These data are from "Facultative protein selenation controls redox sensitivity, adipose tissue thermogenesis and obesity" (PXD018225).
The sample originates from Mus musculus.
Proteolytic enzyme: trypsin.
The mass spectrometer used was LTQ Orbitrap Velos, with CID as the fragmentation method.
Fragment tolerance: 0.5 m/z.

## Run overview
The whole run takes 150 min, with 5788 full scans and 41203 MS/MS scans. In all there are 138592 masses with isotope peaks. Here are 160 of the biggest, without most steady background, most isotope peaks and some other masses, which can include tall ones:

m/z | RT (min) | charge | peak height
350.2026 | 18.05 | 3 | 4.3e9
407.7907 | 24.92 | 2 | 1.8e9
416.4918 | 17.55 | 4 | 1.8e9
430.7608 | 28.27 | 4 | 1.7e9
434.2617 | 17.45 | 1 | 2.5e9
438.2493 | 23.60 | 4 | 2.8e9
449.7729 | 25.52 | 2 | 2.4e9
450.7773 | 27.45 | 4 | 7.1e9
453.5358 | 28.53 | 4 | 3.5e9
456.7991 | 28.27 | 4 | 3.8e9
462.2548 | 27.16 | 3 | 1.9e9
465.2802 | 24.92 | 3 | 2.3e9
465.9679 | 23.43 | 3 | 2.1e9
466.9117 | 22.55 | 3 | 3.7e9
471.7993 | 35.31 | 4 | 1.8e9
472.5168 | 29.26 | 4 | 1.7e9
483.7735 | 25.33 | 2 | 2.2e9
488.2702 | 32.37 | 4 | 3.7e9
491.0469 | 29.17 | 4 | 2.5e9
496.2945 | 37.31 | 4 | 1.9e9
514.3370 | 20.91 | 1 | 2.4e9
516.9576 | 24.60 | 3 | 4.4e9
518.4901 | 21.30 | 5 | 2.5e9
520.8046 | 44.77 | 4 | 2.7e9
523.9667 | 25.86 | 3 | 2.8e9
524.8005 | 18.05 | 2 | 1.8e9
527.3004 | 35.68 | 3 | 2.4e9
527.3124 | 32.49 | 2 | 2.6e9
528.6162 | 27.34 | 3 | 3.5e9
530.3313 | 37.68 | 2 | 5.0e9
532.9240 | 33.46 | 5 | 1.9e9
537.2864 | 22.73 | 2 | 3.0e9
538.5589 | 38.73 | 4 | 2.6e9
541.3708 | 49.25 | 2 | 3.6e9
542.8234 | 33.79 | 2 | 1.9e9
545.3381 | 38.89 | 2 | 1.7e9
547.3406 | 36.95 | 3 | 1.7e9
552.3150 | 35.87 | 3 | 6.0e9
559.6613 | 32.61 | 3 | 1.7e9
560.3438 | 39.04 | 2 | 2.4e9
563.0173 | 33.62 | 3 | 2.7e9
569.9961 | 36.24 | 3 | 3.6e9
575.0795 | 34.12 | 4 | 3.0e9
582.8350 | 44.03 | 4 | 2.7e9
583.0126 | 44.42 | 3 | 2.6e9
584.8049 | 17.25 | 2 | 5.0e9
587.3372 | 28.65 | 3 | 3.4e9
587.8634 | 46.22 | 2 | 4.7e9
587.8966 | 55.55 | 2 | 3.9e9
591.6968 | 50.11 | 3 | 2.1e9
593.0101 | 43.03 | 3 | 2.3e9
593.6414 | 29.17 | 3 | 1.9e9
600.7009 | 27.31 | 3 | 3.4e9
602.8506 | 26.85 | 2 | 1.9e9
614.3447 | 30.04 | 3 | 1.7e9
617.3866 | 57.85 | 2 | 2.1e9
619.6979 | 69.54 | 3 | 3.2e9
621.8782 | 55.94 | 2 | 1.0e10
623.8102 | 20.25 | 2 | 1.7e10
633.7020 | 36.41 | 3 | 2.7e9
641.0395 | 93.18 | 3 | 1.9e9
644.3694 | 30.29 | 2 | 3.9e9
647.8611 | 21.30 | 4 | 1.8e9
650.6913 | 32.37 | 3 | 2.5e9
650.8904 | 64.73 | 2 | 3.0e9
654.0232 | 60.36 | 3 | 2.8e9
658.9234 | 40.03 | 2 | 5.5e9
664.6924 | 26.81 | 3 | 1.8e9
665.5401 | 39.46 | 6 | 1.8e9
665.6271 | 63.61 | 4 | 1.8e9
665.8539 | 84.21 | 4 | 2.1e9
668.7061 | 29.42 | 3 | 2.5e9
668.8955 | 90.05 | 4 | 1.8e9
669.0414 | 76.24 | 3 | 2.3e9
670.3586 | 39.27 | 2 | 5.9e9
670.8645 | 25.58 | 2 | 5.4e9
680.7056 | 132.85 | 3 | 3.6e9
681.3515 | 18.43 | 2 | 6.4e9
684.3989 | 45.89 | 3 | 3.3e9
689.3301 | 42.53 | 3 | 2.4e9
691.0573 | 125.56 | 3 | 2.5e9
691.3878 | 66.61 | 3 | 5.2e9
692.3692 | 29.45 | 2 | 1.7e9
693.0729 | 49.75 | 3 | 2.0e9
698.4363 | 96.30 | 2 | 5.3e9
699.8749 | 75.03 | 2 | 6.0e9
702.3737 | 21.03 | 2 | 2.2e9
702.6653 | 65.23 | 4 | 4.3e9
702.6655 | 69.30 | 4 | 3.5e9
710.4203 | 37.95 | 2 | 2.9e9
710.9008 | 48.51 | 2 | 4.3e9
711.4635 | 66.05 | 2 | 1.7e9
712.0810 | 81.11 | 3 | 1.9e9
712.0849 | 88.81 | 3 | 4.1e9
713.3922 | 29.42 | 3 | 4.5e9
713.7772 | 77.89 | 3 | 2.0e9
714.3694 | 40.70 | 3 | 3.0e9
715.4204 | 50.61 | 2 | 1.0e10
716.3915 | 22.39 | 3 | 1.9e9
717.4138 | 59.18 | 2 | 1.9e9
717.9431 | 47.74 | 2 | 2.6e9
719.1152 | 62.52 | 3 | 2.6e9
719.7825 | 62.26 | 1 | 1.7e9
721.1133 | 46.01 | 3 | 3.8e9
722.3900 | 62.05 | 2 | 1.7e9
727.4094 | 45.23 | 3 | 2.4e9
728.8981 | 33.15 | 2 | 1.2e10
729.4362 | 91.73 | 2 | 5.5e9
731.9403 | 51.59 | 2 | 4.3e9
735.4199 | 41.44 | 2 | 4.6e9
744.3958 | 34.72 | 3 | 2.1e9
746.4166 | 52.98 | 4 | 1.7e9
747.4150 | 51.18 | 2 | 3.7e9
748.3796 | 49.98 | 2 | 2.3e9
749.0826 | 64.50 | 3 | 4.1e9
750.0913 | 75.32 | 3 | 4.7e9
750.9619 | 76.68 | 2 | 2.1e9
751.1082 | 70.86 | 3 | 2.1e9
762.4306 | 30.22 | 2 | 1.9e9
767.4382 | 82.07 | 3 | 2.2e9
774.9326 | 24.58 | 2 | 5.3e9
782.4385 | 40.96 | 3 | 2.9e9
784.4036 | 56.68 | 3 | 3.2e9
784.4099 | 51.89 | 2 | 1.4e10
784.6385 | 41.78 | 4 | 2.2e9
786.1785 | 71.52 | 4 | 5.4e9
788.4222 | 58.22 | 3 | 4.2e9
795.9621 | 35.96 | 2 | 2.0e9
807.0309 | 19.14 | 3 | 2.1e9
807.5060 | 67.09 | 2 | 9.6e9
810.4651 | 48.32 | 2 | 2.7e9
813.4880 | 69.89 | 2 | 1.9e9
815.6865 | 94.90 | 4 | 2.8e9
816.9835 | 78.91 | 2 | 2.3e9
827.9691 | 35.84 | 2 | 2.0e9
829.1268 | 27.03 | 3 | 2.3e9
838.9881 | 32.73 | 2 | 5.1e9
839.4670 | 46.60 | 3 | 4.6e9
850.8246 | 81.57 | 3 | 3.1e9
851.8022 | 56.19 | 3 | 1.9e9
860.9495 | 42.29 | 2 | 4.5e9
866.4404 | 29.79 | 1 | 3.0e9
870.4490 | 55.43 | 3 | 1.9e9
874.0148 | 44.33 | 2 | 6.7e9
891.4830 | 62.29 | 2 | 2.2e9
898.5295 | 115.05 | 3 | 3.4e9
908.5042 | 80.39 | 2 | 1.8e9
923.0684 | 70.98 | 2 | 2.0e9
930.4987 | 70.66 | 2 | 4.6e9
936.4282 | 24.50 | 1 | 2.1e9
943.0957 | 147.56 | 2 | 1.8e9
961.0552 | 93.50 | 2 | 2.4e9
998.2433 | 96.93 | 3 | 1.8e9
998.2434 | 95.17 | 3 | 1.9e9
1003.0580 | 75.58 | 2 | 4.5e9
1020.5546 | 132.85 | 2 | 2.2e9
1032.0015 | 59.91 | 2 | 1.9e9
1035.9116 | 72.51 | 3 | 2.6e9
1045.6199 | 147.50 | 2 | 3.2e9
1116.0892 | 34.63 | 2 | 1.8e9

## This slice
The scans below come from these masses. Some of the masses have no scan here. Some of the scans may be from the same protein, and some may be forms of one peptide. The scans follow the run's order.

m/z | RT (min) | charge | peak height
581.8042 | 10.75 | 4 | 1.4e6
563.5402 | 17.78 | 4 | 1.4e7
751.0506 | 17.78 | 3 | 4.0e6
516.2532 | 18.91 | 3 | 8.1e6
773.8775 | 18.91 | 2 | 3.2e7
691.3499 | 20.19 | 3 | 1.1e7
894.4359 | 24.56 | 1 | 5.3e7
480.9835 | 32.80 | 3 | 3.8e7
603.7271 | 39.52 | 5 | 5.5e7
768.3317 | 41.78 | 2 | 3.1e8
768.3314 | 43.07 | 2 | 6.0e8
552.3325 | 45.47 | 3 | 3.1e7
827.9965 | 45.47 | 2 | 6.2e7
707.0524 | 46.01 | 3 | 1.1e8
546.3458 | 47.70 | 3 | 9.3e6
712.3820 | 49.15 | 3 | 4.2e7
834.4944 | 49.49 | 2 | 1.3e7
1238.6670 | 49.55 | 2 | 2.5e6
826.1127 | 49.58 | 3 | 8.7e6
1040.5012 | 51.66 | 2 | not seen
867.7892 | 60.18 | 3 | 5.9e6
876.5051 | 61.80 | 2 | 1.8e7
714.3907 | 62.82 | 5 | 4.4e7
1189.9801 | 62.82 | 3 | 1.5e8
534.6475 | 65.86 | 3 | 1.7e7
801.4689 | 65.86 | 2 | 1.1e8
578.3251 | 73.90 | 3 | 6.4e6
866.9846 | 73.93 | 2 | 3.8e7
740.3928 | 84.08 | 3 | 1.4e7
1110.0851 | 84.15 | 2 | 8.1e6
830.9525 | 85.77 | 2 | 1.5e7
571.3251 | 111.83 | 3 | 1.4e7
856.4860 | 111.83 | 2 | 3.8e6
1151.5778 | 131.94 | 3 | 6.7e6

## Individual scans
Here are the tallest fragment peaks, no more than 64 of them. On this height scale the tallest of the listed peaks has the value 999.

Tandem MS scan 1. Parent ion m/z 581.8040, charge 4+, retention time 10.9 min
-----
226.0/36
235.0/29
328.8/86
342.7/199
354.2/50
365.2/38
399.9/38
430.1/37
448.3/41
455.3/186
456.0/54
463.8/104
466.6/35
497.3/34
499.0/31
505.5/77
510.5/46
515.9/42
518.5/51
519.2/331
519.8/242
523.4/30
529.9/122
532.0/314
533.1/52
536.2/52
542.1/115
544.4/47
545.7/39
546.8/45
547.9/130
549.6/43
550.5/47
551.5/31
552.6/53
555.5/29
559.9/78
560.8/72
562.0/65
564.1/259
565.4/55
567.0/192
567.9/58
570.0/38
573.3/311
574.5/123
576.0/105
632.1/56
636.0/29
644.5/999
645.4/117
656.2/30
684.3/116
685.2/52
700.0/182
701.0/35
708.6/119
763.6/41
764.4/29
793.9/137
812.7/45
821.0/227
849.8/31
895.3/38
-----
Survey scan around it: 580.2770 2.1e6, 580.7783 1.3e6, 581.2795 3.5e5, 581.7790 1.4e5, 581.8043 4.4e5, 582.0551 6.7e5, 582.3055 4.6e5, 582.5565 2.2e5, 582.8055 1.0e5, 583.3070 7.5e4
Fragment assignments:
328.8  y3+
532.0  y10++
644.5  y12++
708.6  y13++
821.0  y15++
463.8  b2+
684.3  b4+
342.7  b4++
455.3  b6++
519.2  b7++
564.1  y5-H2O+
685.2  b4+ isotope
Assignment: [TMT6plex]-HN[Ammonia-loss]GYPQQPQPSPAQRPGPR
ID confidence: very low, 35%
Source protein: Kinesin-like protein KIF1C (Kif1c, O35071), if the peptide is right

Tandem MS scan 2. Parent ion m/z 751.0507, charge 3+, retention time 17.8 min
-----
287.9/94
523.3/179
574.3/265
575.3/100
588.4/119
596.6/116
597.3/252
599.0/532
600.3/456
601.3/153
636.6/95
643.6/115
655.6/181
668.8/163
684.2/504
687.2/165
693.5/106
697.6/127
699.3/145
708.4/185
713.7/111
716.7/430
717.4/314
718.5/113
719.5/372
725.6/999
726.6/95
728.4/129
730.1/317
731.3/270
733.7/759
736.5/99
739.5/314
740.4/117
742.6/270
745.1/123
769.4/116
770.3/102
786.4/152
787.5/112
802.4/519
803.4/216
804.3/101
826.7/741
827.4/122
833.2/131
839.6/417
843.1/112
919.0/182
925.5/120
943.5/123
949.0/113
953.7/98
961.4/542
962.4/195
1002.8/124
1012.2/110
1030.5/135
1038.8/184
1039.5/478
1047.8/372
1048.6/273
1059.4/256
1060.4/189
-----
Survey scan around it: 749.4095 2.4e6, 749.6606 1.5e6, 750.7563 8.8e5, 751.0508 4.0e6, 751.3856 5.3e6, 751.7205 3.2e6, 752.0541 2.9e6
Fragment assignments:
574.3  y4+
786.4  y6+
596.6  y10++
725.6  y12++
826.7  y14++
687.2  b5+
802.4  b6+
1059.4  b8+
599.0  b9++
655.6  b10++
684.2  b11++
733.7  b12++
839.6  b14++
961.4  b16++
745.1  prec-H2O+++
575.3  y4+ isotope
803.4  b6+ isotope
1060.4  b8+ isotope
Assignment: [TMT6plex]-VGVDSDQEHLGVPDNERR
ID confidence: very high, 99%
Source protein: Sodium/hydrogen exchanger 6 (Slc9a6, A1L3P4)

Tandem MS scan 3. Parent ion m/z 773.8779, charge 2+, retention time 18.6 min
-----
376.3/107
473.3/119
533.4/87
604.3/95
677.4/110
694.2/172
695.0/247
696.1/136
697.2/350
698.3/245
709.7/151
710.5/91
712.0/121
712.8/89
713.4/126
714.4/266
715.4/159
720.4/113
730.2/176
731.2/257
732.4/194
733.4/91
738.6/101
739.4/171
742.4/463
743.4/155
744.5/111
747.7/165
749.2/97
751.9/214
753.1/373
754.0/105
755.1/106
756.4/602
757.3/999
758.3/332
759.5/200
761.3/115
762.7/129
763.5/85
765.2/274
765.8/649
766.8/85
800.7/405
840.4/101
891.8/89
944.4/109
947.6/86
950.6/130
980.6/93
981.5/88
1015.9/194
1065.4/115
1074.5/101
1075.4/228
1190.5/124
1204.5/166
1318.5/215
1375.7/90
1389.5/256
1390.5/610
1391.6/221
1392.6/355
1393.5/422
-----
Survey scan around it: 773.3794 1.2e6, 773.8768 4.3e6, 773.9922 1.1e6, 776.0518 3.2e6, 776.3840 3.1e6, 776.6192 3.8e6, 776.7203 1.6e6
Fragment assignments:
376.3  y1+
604.3  y2+
1074.5  y5+
473.3  b2+
714.4  y3-H2O+
765.8  prec-NH3++
715.4  y3-H2O+ isotope
Assignment: [TMT6plex]-NEC[Nethylmaleimide]NQC[Nethylmaleimide]K[TMT6plex]
ID confidence: high, 90%
Source protein: RNA-binding protein FUS (Fus, P56959)

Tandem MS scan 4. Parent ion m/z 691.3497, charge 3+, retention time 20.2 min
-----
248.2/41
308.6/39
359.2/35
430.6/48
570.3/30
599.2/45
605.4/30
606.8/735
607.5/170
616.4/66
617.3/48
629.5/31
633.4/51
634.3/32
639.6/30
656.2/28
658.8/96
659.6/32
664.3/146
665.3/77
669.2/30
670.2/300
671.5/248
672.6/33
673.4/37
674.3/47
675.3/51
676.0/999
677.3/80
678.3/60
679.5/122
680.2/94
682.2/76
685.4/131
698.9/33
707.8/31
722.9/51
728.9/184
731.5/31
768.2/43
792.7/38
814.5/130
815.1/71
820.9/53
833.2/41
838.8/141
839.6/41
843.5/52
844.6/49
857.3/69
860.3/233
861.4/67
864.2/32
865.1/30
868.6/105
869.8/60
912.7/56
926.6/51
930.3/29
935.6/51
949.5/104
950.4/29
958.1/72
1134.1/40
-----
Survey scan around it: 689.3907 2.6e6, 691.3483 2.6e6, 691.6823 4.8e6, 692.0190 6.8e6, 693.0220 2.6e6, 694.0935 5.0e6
Fragment assignments: none made
Assignment: none found

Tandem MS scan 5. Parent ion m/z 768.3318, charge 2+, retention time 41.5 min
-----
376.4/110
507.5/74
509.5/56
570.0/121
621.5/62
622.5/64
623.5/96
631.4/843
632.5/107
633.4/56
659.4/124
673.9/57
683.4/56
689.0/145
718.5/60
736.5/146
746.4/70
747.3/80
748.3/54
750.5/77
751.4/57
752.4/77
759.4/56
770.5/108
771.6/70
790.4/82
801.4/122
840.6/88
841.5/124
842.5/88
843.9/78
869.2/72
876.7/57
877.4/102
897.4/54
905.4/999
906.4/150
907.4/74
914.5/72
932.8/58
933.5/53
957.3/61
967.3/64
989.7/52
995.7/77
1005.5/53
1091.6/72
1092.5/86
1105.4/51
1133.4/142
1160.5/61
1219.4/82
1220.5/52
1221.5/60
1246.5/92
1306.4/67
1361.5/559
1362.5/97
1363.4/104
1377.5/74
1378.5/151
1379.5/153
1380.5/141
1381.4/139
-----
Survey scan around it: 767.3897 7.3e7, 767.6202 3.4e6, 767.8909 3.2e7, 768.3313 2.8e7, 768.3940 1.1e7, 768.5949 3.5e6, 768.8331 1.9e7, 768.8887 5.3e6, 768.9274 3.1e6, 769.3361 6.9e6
Fragment assignments:
631.4  y4+
746.4  y5+
877.4  y6+
1219.4  y8+
659.4  b3+
790.4  b4+
905.4  b5+
1133.4  b6+
1246.5  b7+
1361.5  b8+
759.4  prec-H2O++
632.5  y4+ isotope
906.4  b5+ isotope
1220.5  y8+ isotope
1362.5  b8+ isotope
Assignment: [TMT6plex]-SNC[Nethylmaleimide]MDC[Nethylmaleimide]LDR
ID confidence: very high, 99%
Source protein: Phosphatidylinositol-3-phosphatase SAC1 (Sacm1l, Q9EP69)

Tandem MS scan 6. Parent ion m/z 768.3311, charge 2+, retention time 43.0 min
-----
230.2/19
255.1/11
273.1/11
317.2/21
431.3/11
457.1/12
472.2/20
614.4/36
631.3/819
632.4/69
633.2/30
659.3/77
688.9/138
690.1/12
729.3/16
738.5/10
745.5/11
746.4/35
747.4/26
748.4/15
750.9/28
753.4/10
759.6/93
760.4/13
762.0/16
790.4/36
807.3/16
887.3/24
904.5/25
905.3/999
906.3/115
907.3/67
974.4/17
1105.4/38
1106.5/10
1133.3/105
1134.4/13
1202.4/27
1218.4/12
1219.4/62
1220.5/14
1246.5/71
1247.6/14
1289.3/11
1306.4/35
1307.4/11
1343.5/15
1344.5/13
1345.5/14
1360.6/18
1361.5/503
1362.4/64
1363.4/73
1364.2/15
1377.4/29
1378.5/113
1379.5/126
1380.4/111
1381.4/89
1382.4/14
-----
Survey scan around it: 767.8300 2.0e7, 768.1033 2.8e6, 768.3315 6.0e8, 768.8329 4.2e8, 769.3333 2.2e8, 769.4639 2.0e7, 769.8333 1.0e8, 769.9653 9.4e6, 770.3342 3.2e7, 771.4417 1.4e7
The same precursor as scan 5, but 2 min later. Recurring here: scan 5's b3+, b4+, b5+, b6+, b7+, b8+, y5+ and y8+.
Fragment assignments:
746.4  y5+
1105.4  y7+
1219.4  y8+
317.2  b1+
659.3  b3+
790.4  b4+
905.3  b5+
1133.3  b6+
1246.5  b7+
1361.5  b8+
614.4  y4-NH3+
1202.4  y8-NH3+
887.3  b5-H2O+
631.3  y4+ or a3+
759.6  prec-H2O++
906.3  b5+ isotope
1106.5  y7+ isotope
1134.4  b6+ isotope
1220.5  y8+ isotope
1247.6  b7+ isotope
1362.4  b8+ isotope
Assignment: [TMT6plex]-SNC[Nethylmaleimide]MDC[Nethylmaleimide]LDR
ID confidence: very high, 99%
Source protein: Phosphatidylinositol-3-phosphatase SAC1 (Sacm1l, Q9EP69)

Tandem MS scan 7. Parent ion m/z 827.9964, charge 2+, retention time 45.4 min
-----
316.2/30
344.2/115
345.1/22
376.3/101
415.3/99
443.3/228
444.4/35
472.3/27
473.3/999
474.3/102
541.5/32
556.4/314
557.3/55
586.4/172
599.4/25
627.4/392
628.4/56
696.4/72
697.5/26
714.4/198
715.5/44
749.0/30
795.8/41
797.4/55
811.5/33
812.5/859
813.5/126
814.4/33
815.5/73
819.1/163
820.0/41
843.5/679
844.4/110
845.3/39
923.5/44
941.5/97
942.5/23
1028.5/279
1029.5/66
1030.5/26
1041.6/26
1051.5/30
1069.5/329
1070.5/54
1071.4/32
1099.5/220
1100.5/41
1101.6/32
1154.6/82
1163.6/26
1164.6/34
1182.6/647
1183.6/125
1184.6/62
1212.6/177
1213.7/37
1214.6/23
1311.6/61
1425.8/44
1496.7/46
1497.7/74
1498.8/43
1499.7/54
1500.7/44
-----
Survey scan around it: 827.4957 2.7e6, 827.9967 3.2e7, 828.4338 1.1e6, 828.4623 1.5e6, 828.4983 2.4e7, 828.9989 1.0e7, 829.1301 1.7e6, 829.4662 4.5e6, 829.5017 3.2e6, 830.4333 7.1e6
Fragment assignments:
376.3  y1+
473.3  y2+
586.4  y3+
812.5  y5+
941.5  y6+
1028.5  y7+
1099.5  y8+
1212.6  y9+
344.2  b1+
443.3  b2+
556.4  b3+
627.4  b4+
714.4  b5+
843.5  b6+
1069.5  b8+
1182.6  b9+
696.4  b5-H2O+
1051.5  b8-H2O+
1164.6  b9-H2O+
316.2  a1+
415.3  a2+
599.4  a4+
815.5  a6+
1041.6  a8+
1154.6  a9+
819.1  prec-H2O++
444.4  b2+ isotope
474.3  y2+ isotope
557.3  b3+ isotope
628.4  b4+ isotope
813.5  y5+ isotope
844.4  b6+ isotope
942.5  y6+ isotope
1029.5  y7+ isotope
1070.5  b8+ isotope
1100.5  y8+ isotope
1183.6  b9+ isotope
1213.7  y9+ isotope
Assignment: [TMT6plex]-NVLASEPEIPK[TMT6plex]
ID confidence: very high, 99%
Source protein: Adenylate kinase 2, mitochondrial (Ak2, Q9WTP6)

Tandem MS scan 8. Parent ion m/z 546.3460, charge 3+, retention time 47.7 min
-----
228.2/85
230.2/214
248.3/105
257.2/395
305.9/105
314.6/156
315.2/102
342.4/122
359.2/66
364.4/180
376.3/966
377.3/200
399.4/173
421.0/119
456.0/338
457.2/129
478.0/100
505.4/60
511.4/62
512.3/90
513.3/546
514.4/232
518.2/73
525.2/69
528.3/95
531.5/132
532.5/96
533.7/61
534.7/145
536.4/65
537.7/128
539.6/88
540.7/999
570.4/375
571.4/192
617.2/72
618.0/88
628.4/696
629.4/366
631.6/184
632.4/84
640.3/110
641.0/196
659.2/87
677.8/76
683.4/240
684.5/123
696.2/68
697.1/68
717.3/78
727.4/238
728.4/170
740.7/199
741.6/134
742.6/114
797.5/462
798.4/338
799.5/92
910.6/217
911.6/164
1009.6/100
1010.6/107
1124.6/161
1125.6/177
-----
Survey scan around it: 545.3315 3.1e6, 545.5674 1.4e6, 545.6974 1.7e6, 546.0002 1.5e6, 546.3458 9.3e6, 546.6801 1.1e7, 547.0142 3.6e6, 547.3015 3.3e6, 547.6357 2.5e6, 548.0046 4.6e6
Fragment assignments:
376.3  y1+
513.3  y2+
257.2  y2++
628.4  y3+
727.4  y4+
364.4  y4++
421.0  y5++
478.0  y6++
640.3  y9++
570.4  b3+
683.4  b4+
797.5  b5+
399.4  b5++
910.6  b6+
456.0  b6++
1009.6  b7+
505.4  b7++
1124.6  b8+
631.6  b9++
359.2  y1-NH3+
525.2  y7-H2O++
377.3  y1+ isotope
514.4  y2+ isotope
629.4  y3+ isotope
684.5  b4+ isotope
Assignment: [TMT6plex]-QVIINLVN[Deamidated]HK[TMT6plex]
ID confidence: very high, 99%
Source protein: Phosphatidylinositol-3-phosphatase SAC1 (Sacm1l, Q9EP69)

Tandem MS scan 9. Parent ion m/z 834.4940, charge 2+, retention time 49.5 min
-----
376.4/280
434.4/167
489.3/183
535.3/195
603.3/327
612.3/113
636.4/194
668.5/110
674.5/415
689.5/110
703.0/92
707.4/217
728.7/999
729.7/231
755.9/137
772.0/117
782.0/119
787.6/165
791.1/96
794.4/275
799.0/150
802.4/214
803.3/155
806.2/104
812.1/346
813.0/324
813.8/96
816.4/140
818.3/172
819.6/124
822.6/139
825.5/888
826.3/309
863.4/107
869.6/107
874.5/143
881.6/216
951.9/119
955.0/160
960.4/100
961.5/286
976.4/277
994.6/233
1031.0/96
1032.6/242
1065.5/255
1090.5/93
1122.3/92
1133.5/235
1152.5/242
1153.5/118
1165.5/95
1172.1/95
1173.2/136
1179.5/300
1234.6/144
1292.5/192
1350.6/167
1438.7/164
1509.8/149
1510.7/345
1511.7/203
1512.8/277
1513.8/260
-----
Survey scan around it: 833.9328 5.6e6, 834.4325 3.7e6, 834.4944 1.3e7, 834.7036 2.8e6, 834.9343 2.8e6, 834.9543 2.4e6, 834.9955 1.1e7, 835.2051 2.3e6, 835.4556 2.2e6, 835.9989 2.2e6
Fragment assignments:
376.4  y1+
489.3  y2+
603.3  y3+
674.5  y4+
787.6  y5+
874.5  y6+
961.5  y7+
1032.6  y8+
1133.5  y9+
1234.6  y10+
434.4  b2+
535.3  b3+
636.4  b4+
707.4  b5+
794.4  b6+
881.6  b7+
994.6  b8+
1065.5  b9+
1179.5  b10+
1292.5  b11+
863.4  b7-H2O+
976.4  b8-H2O+
825.5  prec-H2O++
Assignment: [TMT6plex]-GFTTASSIANLK[TMT6plex]
ID confidence: very high, 99%
Source protein: Cyclin-dependent kinase 2-interacting protein (Cinp, Q9D0V8)

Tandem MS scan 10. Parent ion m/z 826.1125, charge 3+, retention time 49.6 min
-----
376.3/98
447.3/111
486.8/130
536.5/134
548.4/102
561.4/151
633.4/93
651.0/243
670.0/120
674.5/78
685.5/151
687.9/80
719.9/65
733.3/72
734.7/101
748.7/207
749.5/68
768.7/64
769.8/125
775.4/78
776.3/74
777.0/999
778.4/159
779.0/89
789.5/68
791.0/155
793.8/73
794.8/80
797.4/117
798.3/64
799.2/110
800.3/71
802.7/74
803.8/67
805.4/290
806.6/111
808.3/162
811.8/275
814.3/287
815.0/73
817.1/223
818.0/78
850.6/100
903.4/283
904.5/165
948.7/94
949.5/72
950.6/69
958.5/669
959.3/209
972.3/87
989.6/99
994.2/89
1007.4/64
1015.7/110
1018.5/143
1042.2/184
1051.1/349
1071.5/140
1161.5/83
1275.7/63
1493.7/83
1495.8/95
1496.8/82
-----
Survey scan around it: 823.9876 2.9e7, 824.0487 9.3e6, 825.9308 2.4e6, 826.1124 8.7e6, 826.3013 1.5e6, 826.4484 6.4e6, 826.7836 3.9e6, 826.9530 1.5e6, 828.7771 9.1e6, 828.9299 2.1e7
Fragment assignments:
376.3  y1+
447.3  y2+
561.4  y3+
674.5  y4+
903.4  y6+
972.3  b7+
651.0  b10++
958.5  b16++
1015.7  b17++
1051.1  b18++
685.5  b11-H2O++
778.4  b13-H2O++
1042.2  b18-H2O++
904.5  y6+ isotope
Assignment: [TMT6plex]-SPMVEQAVQTSSVDNLNAK[TMT6plex]
ID confidence: high, 90%
Source protein: Protein LSM14 homolog B (Lsm14b, Q8CGC4)

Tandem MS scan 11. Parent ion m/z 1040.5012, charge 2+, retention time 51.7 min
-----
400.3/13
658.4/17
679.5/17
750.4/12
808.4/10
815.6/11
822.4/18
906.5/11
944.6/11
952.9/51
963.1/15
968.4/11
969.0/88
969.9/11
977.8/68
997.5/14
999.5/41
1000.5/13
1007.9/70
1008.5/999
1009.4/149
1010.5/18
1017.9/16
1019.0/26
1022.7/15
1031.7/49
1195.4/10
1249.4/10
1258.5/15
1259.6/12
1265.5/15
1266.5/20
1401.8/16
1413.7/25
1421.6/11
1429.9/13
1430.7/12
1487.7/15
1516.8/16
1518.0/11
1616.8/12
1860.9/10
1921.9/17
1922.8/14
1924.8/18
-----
Fragment assignments: none made
Assignment: unassigned

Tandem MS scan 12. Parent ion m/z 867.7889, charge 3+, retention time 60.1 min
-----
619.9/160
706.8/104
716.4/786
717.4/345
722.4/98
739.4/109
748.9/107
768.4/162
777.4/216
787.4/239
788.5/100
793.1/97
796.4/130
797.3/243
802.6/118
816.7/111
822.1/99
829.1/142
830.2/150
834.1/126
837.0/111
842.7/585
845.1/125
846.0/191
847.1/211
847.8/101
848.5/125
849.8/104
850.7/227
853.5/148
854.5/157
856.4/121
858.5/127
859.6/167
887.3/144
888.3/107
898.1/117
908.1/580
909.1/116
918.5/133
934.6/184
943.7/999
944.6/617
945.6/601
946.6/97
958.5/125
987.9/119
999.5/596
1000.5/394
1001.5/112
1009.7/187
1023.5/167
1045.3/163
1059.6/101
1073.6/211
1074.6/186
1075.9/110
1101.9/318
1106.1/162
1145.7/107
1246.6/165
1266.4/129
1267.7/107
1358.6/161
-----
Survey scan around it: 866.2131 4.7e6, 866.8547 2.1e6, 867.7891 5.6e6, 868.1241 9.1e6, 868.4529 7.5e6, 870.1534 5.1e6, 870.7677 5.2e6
Fragment assignments:
716.4  y4+
787.4  y5+
918.5  y6+
858.5  y14++
999.5  b8+
842.7  b15++
908.1  b16++
943.7  b17++
717.4  y4+ isotope
788.5  y5+ isotope
1000.5  b8+ isotope
Assignment: [TMT6plex]-ASPGTQDLPGIQTGMMAPENK[TMT6plex]
ID confidence: high, 90%
Source protein: Centrosomal protein of 170 kDa (Cep170, Q6A065)

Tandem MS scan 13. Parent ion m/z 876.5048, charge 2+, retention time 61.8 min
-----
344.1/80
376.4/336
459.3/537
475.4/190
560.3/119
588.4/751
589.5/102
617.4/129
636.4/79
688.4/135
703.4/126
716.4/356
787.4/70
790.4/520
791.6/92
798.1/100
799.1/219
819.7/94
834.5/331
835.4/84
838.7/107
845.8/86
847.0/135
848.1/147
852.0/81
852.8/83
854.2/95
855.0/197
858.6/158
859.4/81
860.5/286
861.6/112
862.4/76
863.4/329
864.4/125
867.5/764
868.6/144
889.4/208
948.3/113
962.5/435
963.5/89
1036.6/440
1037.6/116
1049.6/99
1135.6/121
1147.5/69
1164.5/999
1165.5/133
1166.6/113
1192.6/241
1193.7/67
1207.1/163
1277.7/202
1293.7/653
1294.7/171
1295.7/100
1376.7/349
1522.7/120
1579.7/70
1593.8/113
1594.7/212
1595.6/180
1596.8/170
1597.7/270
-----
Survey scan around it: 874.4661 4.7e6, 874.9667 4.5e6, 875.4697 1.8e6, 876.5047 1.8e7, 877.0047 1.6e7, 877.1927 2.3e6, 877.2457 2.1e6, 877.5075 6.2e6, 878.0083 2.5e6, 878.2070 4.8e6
Fragment assignments:
376.4  y1+
475.4  y2+
588.4  y3+
703.4  y4+
790.4  y5+
889.4  y6+
1036.6  y7+
1135.6  y8+
1192.6  y9+
1293.7  y10+
344.1  b1+
459.3  b2+
560.3  b3+
617.4  b4+
716.4  b5+
863.4  b6+
962.5  b7+
1049.6  b8+
1164.5  b9+
1277.7  b10+
1376.7  b11+
1147.5  b9-NH3+
688.4  a5+
867.5  prec-H2O++
589.5  y3+ isotope
791.6  y5+ isotope
864.4  b6+ isotope
963.5  b7+ isotope
1037.6  y7+ isotope
1165.5  b9+ isotope
1193.7  y9+ isotope
1294.7  y10+ isotope
Assignment: [TMT6plex]-NDTGVFVSDIVK[TMT6plex]
ID confidence: very high, 99%
Source protein: Multiple PDZ domain protein (Mpdz, Q8VBX6)

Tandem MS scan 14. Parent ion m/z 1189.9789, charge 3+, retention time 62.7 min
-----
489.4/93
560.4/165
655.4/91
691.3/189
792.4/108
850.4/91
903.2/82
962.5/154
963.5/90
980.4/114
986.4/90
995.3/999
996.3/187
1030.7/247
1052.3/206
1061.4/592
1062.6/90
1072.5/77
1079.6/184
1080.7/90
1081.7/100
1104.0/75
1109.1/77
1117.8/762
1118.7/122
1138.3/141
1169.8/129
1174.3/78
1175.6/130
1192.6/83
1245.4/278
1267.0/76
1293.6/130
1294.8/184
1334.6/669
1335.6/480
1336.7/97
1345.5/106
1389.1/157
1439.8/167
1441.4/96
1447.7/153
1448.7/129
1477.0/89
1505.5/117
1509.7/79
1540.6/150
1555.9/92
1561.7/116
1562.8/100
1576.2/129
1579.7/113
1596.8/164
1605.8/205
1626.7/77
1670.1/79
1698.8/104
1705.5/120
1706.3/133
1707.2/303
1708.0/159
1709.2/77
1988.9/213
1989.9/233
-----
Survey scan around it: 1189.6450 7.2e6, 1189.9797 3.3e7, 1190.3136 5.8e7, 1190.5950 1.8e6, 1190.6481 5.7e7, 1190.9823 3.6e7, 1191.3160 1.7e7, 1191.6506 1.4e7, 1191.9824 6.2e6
Fragment assignments:
850.4  y8+
1334.6  y13+
1447.7  y14+
903.2  y15++
995.3  y17++
1030.7  y18++
1138.3  y20++
1245.4  y22++
1294.8  y23++
1345.5  y24++
1389.1  y25++
1540.6  y28++
1576.2  y29++
1626.7  y30++
489.4  b3+
560.4  b4+
691.3  b5+
792.4  b6+
980.4  b8+
1079.6  b9+
1192.6  b10+
1293.6  b11+
1579.7  b14+
1117.8  b18++
1267.0  b21++
1441.4  b24++
1477.0  b25++
1505.5  b26++
1555.9  b27++
1605.8  b28++
962.5  b8-H2O+
1052.3  b17-H2O++
1061.4  b17++ or b9-H2O+
1596.8  b28-NH3++ or b28-H2O++
963.5  b8-H2O+ isotope
1080.7  b9+ isotope
1335.6  y13+ isotope
1448.7  y14+ isotope
Assignment: [TMT6plex]-STAAMTSTVLTNTAPSK[TMT6plex]LPSNSVYAGTVPSR
ID confidence: very high, 99%
Source protein: Mitochondrial antiviral-signaling protein (Mavs, Q8VCF0)

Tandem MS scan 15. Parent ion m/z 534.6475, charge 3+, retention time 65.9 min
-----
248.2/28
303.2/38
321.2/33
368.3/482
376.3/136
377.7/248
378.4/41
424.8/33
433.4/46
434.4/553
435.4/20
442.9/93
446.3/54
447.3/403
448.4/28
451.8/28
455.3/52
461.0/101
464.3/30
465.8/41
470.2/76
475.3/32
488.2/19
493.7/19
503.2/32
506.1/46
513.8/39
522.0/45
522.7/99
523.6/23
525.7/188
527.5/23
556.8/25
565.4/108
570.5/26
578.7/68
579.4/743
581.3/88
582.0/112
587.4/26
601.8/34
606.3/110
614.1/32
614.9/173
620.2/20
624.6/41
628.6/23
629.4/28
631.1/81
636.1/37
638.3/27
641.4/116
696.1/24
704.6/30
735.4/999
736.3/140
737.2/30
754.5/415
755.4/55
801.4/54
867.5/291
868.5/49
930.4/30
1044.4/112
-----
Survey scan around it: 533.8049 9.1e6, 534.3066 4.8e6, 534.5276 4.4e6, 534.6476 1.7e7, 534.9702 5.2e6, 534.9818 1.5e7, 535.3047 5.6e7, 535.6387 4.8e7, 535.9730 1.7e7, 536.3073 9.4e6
Fragment assignments:
303.2  y2+
475.3  y4+
638.3  y5+
735.4  y6+
368.3  y6++
424.8  y7++
570.5  b3+
641.4  b4+
754.5  b5+
867.5  b6+
434.4  b6++
736.3  y6+ isotope
755.4  b5+ isotope
868.5  b6+ isotope
Assignment: [TMT6plex]-QLVALIPYGDQR
ID confidence: very high, 99%
Source protein: Transmembrane protein 106A (Tmem106a, Q8VC04)

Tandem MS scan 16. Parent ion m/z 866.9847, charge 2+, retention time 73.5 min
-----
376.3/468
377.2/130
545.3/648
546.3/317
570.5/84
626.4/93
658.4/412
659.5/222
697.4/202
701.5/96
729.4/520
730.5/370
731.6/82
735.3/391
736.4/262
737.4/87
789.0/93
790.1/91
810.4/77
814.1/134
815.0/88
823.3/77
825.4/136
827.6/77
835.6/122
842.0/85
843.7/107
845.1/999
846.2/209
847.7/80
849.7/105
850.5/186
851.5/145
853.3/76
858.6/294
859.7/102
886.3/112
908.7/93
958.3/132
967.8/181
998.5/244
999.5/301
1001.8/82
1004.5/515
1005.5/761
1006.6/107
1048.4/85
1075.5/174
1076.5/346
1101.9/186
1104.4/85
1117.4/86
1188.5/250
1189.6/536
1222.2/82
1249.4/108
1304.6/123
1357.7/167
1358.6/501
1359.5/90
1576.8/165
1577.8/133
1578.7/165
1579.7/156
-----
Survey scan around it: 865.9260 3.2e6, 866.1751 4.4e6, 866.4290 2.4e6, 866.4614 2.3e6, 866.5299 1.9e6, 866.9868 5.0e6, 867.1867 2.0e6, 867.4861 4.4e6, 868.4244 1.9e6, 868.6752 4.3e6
Fragment assignments:
376.3  y1+
735.3  y4+
850.5  y5+
1004.5  y7+
1075.5  y8+
1188.5  y9+
545.3  b3+
658.4  b4+
729.4  b5+
998.5  b8+
1357.7  b11+
377.2  y1+ isotope
546.3  b3+ isotope
659.5  b4+ isotope
Assignment: [TMT6plex]-SLDIAPGDMLDK[TMT6plex]
ID confidence: very high, 99%
Source protein: N(6)-L-threonylcarbamoyladenine synthase (Gm28778, A0A087WSK7)

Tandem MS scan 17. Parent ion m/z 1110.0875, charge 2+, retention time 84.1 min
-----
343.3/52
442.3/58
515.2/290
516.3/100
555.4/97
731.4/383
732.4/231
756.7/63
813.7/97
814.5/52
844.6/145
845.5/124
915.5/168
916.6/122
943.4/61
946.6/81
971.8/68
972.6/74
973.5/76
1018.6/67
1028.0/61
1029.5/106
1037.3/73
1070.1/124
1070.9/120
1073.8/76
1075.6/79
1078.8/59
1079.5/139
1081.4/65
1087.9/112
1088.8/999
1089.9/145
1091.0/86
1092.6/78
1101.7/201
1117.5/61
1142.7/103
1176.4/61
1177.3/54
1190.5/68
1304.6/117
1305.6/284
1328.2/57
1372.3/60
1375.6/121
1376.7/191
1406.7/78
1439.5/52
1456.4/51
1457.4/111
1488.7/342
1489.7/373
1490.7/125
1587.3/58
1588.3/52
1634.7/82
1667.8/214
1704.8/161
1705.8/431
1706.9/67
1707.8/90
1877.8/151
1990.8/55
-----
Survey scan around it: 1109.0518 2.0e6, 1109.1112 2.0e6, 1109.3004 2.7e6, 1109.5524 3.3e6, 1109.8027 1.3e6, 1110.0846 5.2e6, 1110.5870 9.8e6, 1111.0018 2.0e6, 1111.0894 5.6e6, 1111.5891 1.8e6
Fragment assignments:
1029.5  y9+
1304.6  y12+
1375.6  y13+
1488.7  y14+
343.3  b1+
731.4  b5+
915.5  b7+
972.6  b8+
1190.5  b10+
1406.7  b12+
1075.6  a9+
515.2  b3+ or y4+
1704.8  y16+ or b15+
732.4  b5+ isotope
916.6  b7+ isotope
1489.7  y14+ isotope
Assignment: [TMT6plex]-IGDTDLAGMSSEQVAQVLR
ID confidence: very high, 99%
Source protein: Multiple PDZ domain protein (Mpdz, Q8VBX6)

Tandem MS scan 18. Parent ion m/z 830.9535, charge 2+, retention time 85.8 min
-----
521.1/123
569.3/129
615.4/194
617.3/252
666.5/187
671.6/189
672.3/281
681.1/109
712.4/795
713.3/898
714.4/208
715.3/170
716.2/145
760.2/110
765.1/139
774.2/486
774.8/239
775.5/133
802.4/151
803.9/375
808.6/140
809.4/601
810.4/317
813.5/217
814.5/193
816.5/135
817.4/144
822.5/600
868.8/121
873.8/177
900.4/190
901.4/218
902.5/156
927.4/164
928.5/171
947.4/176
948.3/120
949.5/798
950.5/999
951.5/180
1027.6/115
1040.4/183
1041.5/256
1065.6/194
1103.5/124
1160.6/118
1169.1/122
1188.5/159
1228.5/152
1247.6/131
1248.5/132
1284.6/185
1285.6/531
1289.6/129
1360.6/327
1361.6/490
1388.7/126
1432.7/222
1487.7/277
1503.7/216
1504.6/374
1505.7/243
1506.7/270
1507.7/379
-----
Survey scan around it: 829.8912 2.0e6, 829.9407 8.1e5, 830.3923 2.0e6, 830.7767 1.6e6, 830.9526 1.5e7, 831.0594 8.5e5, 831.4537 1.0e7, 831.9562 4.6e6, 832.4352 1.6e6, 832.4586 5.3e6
Fragment assignments:
949.5  y8+
1284.6  y11+
712.4  b4+
813.5  b5+
927.4  b6+
1040.4  b7+
569.3  a3+
Assignment: [TMT6plex]-FGYDTNLFTVVR
ID confidence: high, 90%
Source protein: Centrosomal protein of 170 kDa (Cep170, Q6A065)

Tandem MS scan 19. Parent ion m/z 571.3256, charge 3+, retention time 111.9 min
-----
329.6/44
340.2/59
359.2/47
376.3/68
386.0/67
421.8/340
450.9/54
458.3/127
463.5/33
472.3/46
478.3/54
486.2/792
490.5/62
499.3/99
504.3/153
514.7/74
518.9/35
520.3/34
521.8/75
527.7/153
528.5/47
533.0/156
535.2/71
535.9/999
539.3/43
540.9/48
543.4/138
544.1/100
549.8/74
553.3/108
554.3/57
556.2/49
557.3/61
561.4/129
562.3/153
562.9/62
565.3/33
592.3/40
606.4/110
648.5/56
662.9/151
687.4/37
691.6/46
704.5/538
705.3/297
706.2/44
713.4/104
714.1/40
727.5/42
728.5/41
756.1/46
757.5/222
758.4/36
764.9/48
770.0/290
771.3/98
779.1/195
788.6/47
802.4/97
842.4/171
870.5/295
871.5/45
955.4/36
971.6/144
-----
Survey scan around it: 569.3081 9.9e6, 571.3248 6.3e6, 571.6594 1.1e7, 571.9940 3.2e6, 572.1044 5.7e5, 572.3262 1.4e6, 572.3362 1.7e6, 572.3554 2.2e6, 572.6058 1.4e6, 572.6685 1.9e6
Fragment assignments:
648.5  y5+
842.4  y7+
421.8  y7++
955.4  y8+
478.3  y8++
527.7  y9++
561.4  b3+
757.5  b5+
870.5  b6+
504.3  b7++
533.0  b8++
606.4  b9++
662.9  b10++
713.4  b11++
779.1  b12++
687.4  y6-H2O+
543.4  b3-H2O+
704.5  b11-H2O++
770.0  b12-H2O++
758.4  b5+ isotope
871.5  b6+ isotope
Assignment: [TMT6plex]-FALPVLHGFITMH
ID confidence: very high, 99%
Source protein: Phosphatidylinositol-3-phosphatase SAC1 (Sacm1l, Q9EP69)

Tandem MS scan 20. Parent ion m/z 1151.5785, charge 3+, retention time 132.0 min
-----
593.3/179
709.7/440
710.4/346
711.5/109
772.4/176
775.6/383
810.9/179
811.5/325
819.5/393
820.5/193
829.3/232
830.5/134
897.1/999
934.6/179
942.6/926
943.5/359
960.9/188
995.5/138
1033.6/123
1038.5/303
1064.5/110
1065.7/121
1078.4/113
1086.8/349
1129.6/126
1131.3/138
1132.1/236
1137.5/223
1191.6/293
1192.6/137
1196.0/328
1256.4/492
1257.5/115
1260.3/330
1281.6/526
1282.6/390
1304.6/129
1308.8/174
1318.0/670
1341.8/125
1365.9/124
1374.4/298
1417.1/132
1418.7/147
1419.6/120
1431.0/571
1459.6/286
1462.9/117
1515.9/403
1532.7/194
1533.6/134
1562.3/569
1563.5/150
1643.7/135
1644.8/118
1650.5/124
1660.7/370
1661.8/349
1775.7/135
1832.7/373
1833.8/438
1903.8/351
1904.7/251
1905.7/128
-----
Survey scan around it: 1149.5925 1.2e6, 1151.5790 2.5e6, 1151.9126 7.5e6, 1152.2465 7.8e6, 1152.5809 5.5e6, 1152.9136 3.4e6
Fragment assignments:
593.3  y5+
819.5  y7+
934.6  y8+
1191.6  y10+
1304.6  y11+
1532.7  y12+
1660.7  y13+
1775.7  y14+
1832.7  y15+
1903.8  y16+
1086.8  y18++
1256.4  y21++
772.4  b5+
829.3  b6+
942.6  b7+
1281.6  b10+
1418.7  b11+
709.7  b11++
775.6  b12++
810.9  b13++
897.1  b15++
960.9  b16++
1131.3  b18++
1196.0  b19++
1260.3  b20++
1318.0  b21++
1374.4  b22++
1431.0  b23++
1459.6  b24++
1515.9  b25++
1643.7  y13-NH3+
1308.8  b21-H2O++
820.5  y7+ isotope
830.5  b6+ isotope
943.5  b7+ isotope
1192.6  y10+ isotope
1282.6  b10+ isotope
1419.6  b11+ isotope
1533.6  y12+ isotope
1644.8  y13-NH3+ isotope
1661.8  y13+ isotope
1833.8  y15+ isotope
1904.7  y16+ isotope
Assignment: [TMT6plex]-TPSQEGLPLEHMAGDQC[Nethylmaleimide]IQEDLLGLTFR
ID confidence: very high, 99%
Source protein: tRNA (uracil-5-)-methyltransferase homolog A (Trmt2a, Q8BNV1)

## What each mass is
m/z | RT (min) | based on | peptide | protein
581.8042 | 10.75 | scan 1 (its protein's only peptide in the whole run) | [TMT6plex]-HN[Ammonia-loss]GYPQQPQPSPAQRPGPR (only a guess) | Kif1c, if the peptide is right (rests on one peptide)
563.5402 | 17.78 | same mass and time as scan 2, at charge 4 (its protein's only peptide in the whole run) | [TMT6plex]-VGVDSDQEHLGVPDNERR | Slc9a6 (rests on one peptide)
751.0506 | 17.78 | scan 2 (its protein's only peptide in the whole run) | [TMT6plex]-VGVDSDQEHLGVPDNERR | Slc9a6 (rests on one peptide)
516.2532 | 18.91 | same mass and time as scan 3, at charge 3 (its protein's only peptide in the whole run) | [TMT6plex]-NEC[Nethylmaleimide]NQC[Nethylmaleimide]K[TMT6plex] | Fus (rests on one peptide)
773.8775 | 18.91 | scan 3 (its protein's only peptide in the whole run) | [TMT6plex]-NEC[Nethylmaleimide]NQC[Nethylmaleimide]K[TMT6plex] | Fus (rests on one peptide)
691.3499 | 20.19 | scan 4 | unlabelled | -
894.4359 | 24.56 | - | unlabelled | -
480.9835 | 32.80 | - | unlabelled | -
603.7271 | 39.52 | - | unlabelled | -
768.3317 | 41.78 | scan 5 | [TMT6plex]-SNC[Nethylmaleimide]MDC[Nethylmaleimide]LDR | Sacm1l
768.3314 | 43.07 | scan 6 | [TMT6plex]-SNC[Nethylmaleimide]MDC[Nethylmaleimide]LDR | Sacm1l
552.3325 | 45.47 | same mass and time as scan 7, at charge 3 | [TMT6plex]-NVLASEPEIPK[TMT6plex] | Ak2
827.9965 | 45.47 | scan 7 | [TMT6plex]-NVLASEPEIPK[TMT6plex] | Ak2
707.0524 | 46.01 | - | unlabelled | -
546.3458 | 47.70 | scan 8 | [TMT6plex]-QVIINLVN[Deamidated]HK[TMT6plex] | Sacm1l
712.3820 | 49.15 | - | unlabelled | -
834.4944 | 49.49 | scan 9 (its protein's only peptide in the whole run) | [TMT6plex]-GFTTASSIANLK[TMT6plex] | Cinp (rests on one peptide)
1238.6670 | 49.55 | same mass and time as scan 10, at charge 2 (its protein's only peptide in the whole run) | [TMT6plex]-SPMVEQAVQTSSVDNLNAK[TMT6plex] | Lsm14b (rests on one peptide)
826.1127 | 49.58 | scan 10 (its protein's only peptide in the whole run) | [TMT6plex]-SPMVEQAVQTSSVDNLNAK[TMT6plex] | Lsm14b (rests on one peptide)
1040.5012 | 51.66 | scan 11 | unlabelled | -
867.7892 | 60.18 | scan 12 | [TMT6plex]-ASPGTQDLPGIQTGMMAPENK[TMT6plex] | Cep170
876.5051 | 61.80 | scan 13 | [TMT6plex]-NDTGVFVSDIVK[TMT6plex] | Mpdz
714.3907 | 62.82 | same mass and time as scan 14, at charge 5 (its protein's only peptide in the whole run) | [TMT6plex]-STAAMTSTVLTNTAPSK[TMT6plex]LPSNSVYAGTVPSR | Mavs (rests on one peptide)
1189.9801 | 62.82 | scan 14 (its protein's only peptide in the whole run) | [TMT6plex]-STAAMTSTVLTNTAPSK[TMT6plex]LPSNSVYAGTVPSR | Mavs (rests on one peptide)
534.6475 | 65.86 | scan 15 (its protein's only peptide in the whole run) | [TMT6plex]-QLVALIPYGDQR | Tmem106a (rests on one peptide)
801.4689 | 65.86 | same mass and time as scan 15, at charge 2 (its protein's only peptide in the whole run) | [TMT6plex]-QLVALIPYGDQR | Tmem106a (rests on one peptide)
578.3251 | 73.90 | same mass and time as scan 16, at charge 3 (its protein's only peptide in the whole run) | [TMT6plex]-SLDIAPGDMLDK[TMT6plex] | N(6)-L-threonylcarbamoyladenine synthase (A0A087WSK7) (rests on one peptide)
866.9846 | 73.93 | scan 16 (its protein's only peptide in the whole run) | [TMT6plex]-SLDIAPGDMLDK[TMT6plex] | N(6)-L-threonylcarbamoyladenine synthase (A0A087WSK7) (rests on one peptide)
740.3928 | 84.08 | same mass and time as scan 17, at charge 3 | [TMT6plex]-IGDTDLAGMSSEQVAQVLR | Mpdz
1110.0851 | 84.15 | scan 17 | [TMT6plex]-IGDTDLAGMSSEQVAQVLR | Mpdz
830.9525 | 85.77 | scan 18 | [TMT6plex]-FGYDTNLFTVVR | Cep170
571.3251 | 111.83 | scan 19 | [TMT6plex]-FALPVLHGFITMH | Sacm1l
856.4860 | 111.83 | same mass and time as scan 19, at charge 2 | [TMT6plex]-FALPVLHGFITMH | Sacm1l
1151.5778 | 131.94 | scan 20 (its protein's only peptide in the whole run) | [TMT6plex]-TPSQEGLPLEHMAGDQC[Nethylmaleimide]IQEDLLGLTFR | Trmt2a (rests on one peptide)

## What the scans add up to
- Scans 5, 6, 8 and 19: 3 peptides of Phosphatidylinositol-3-phosphatase SAC1 (Sacm1l, Q9EP69). These scans cover residues 185-197, 302-311 and 387-395 of its 587 residues.
- Scans 12 and 18: 2 peptides of Centrosomal protein of 170 kDa (Cep170, Q6A065). These scans cover residues 89-100 and 311-331 of its 1588 residues.
- Scans 13 and 17: 2 peptides of Multiple PDZ domain protein (Mpdz, Q8VBX6). These scans cover residues 306-324 and 1730-1741 of its 2055 residues.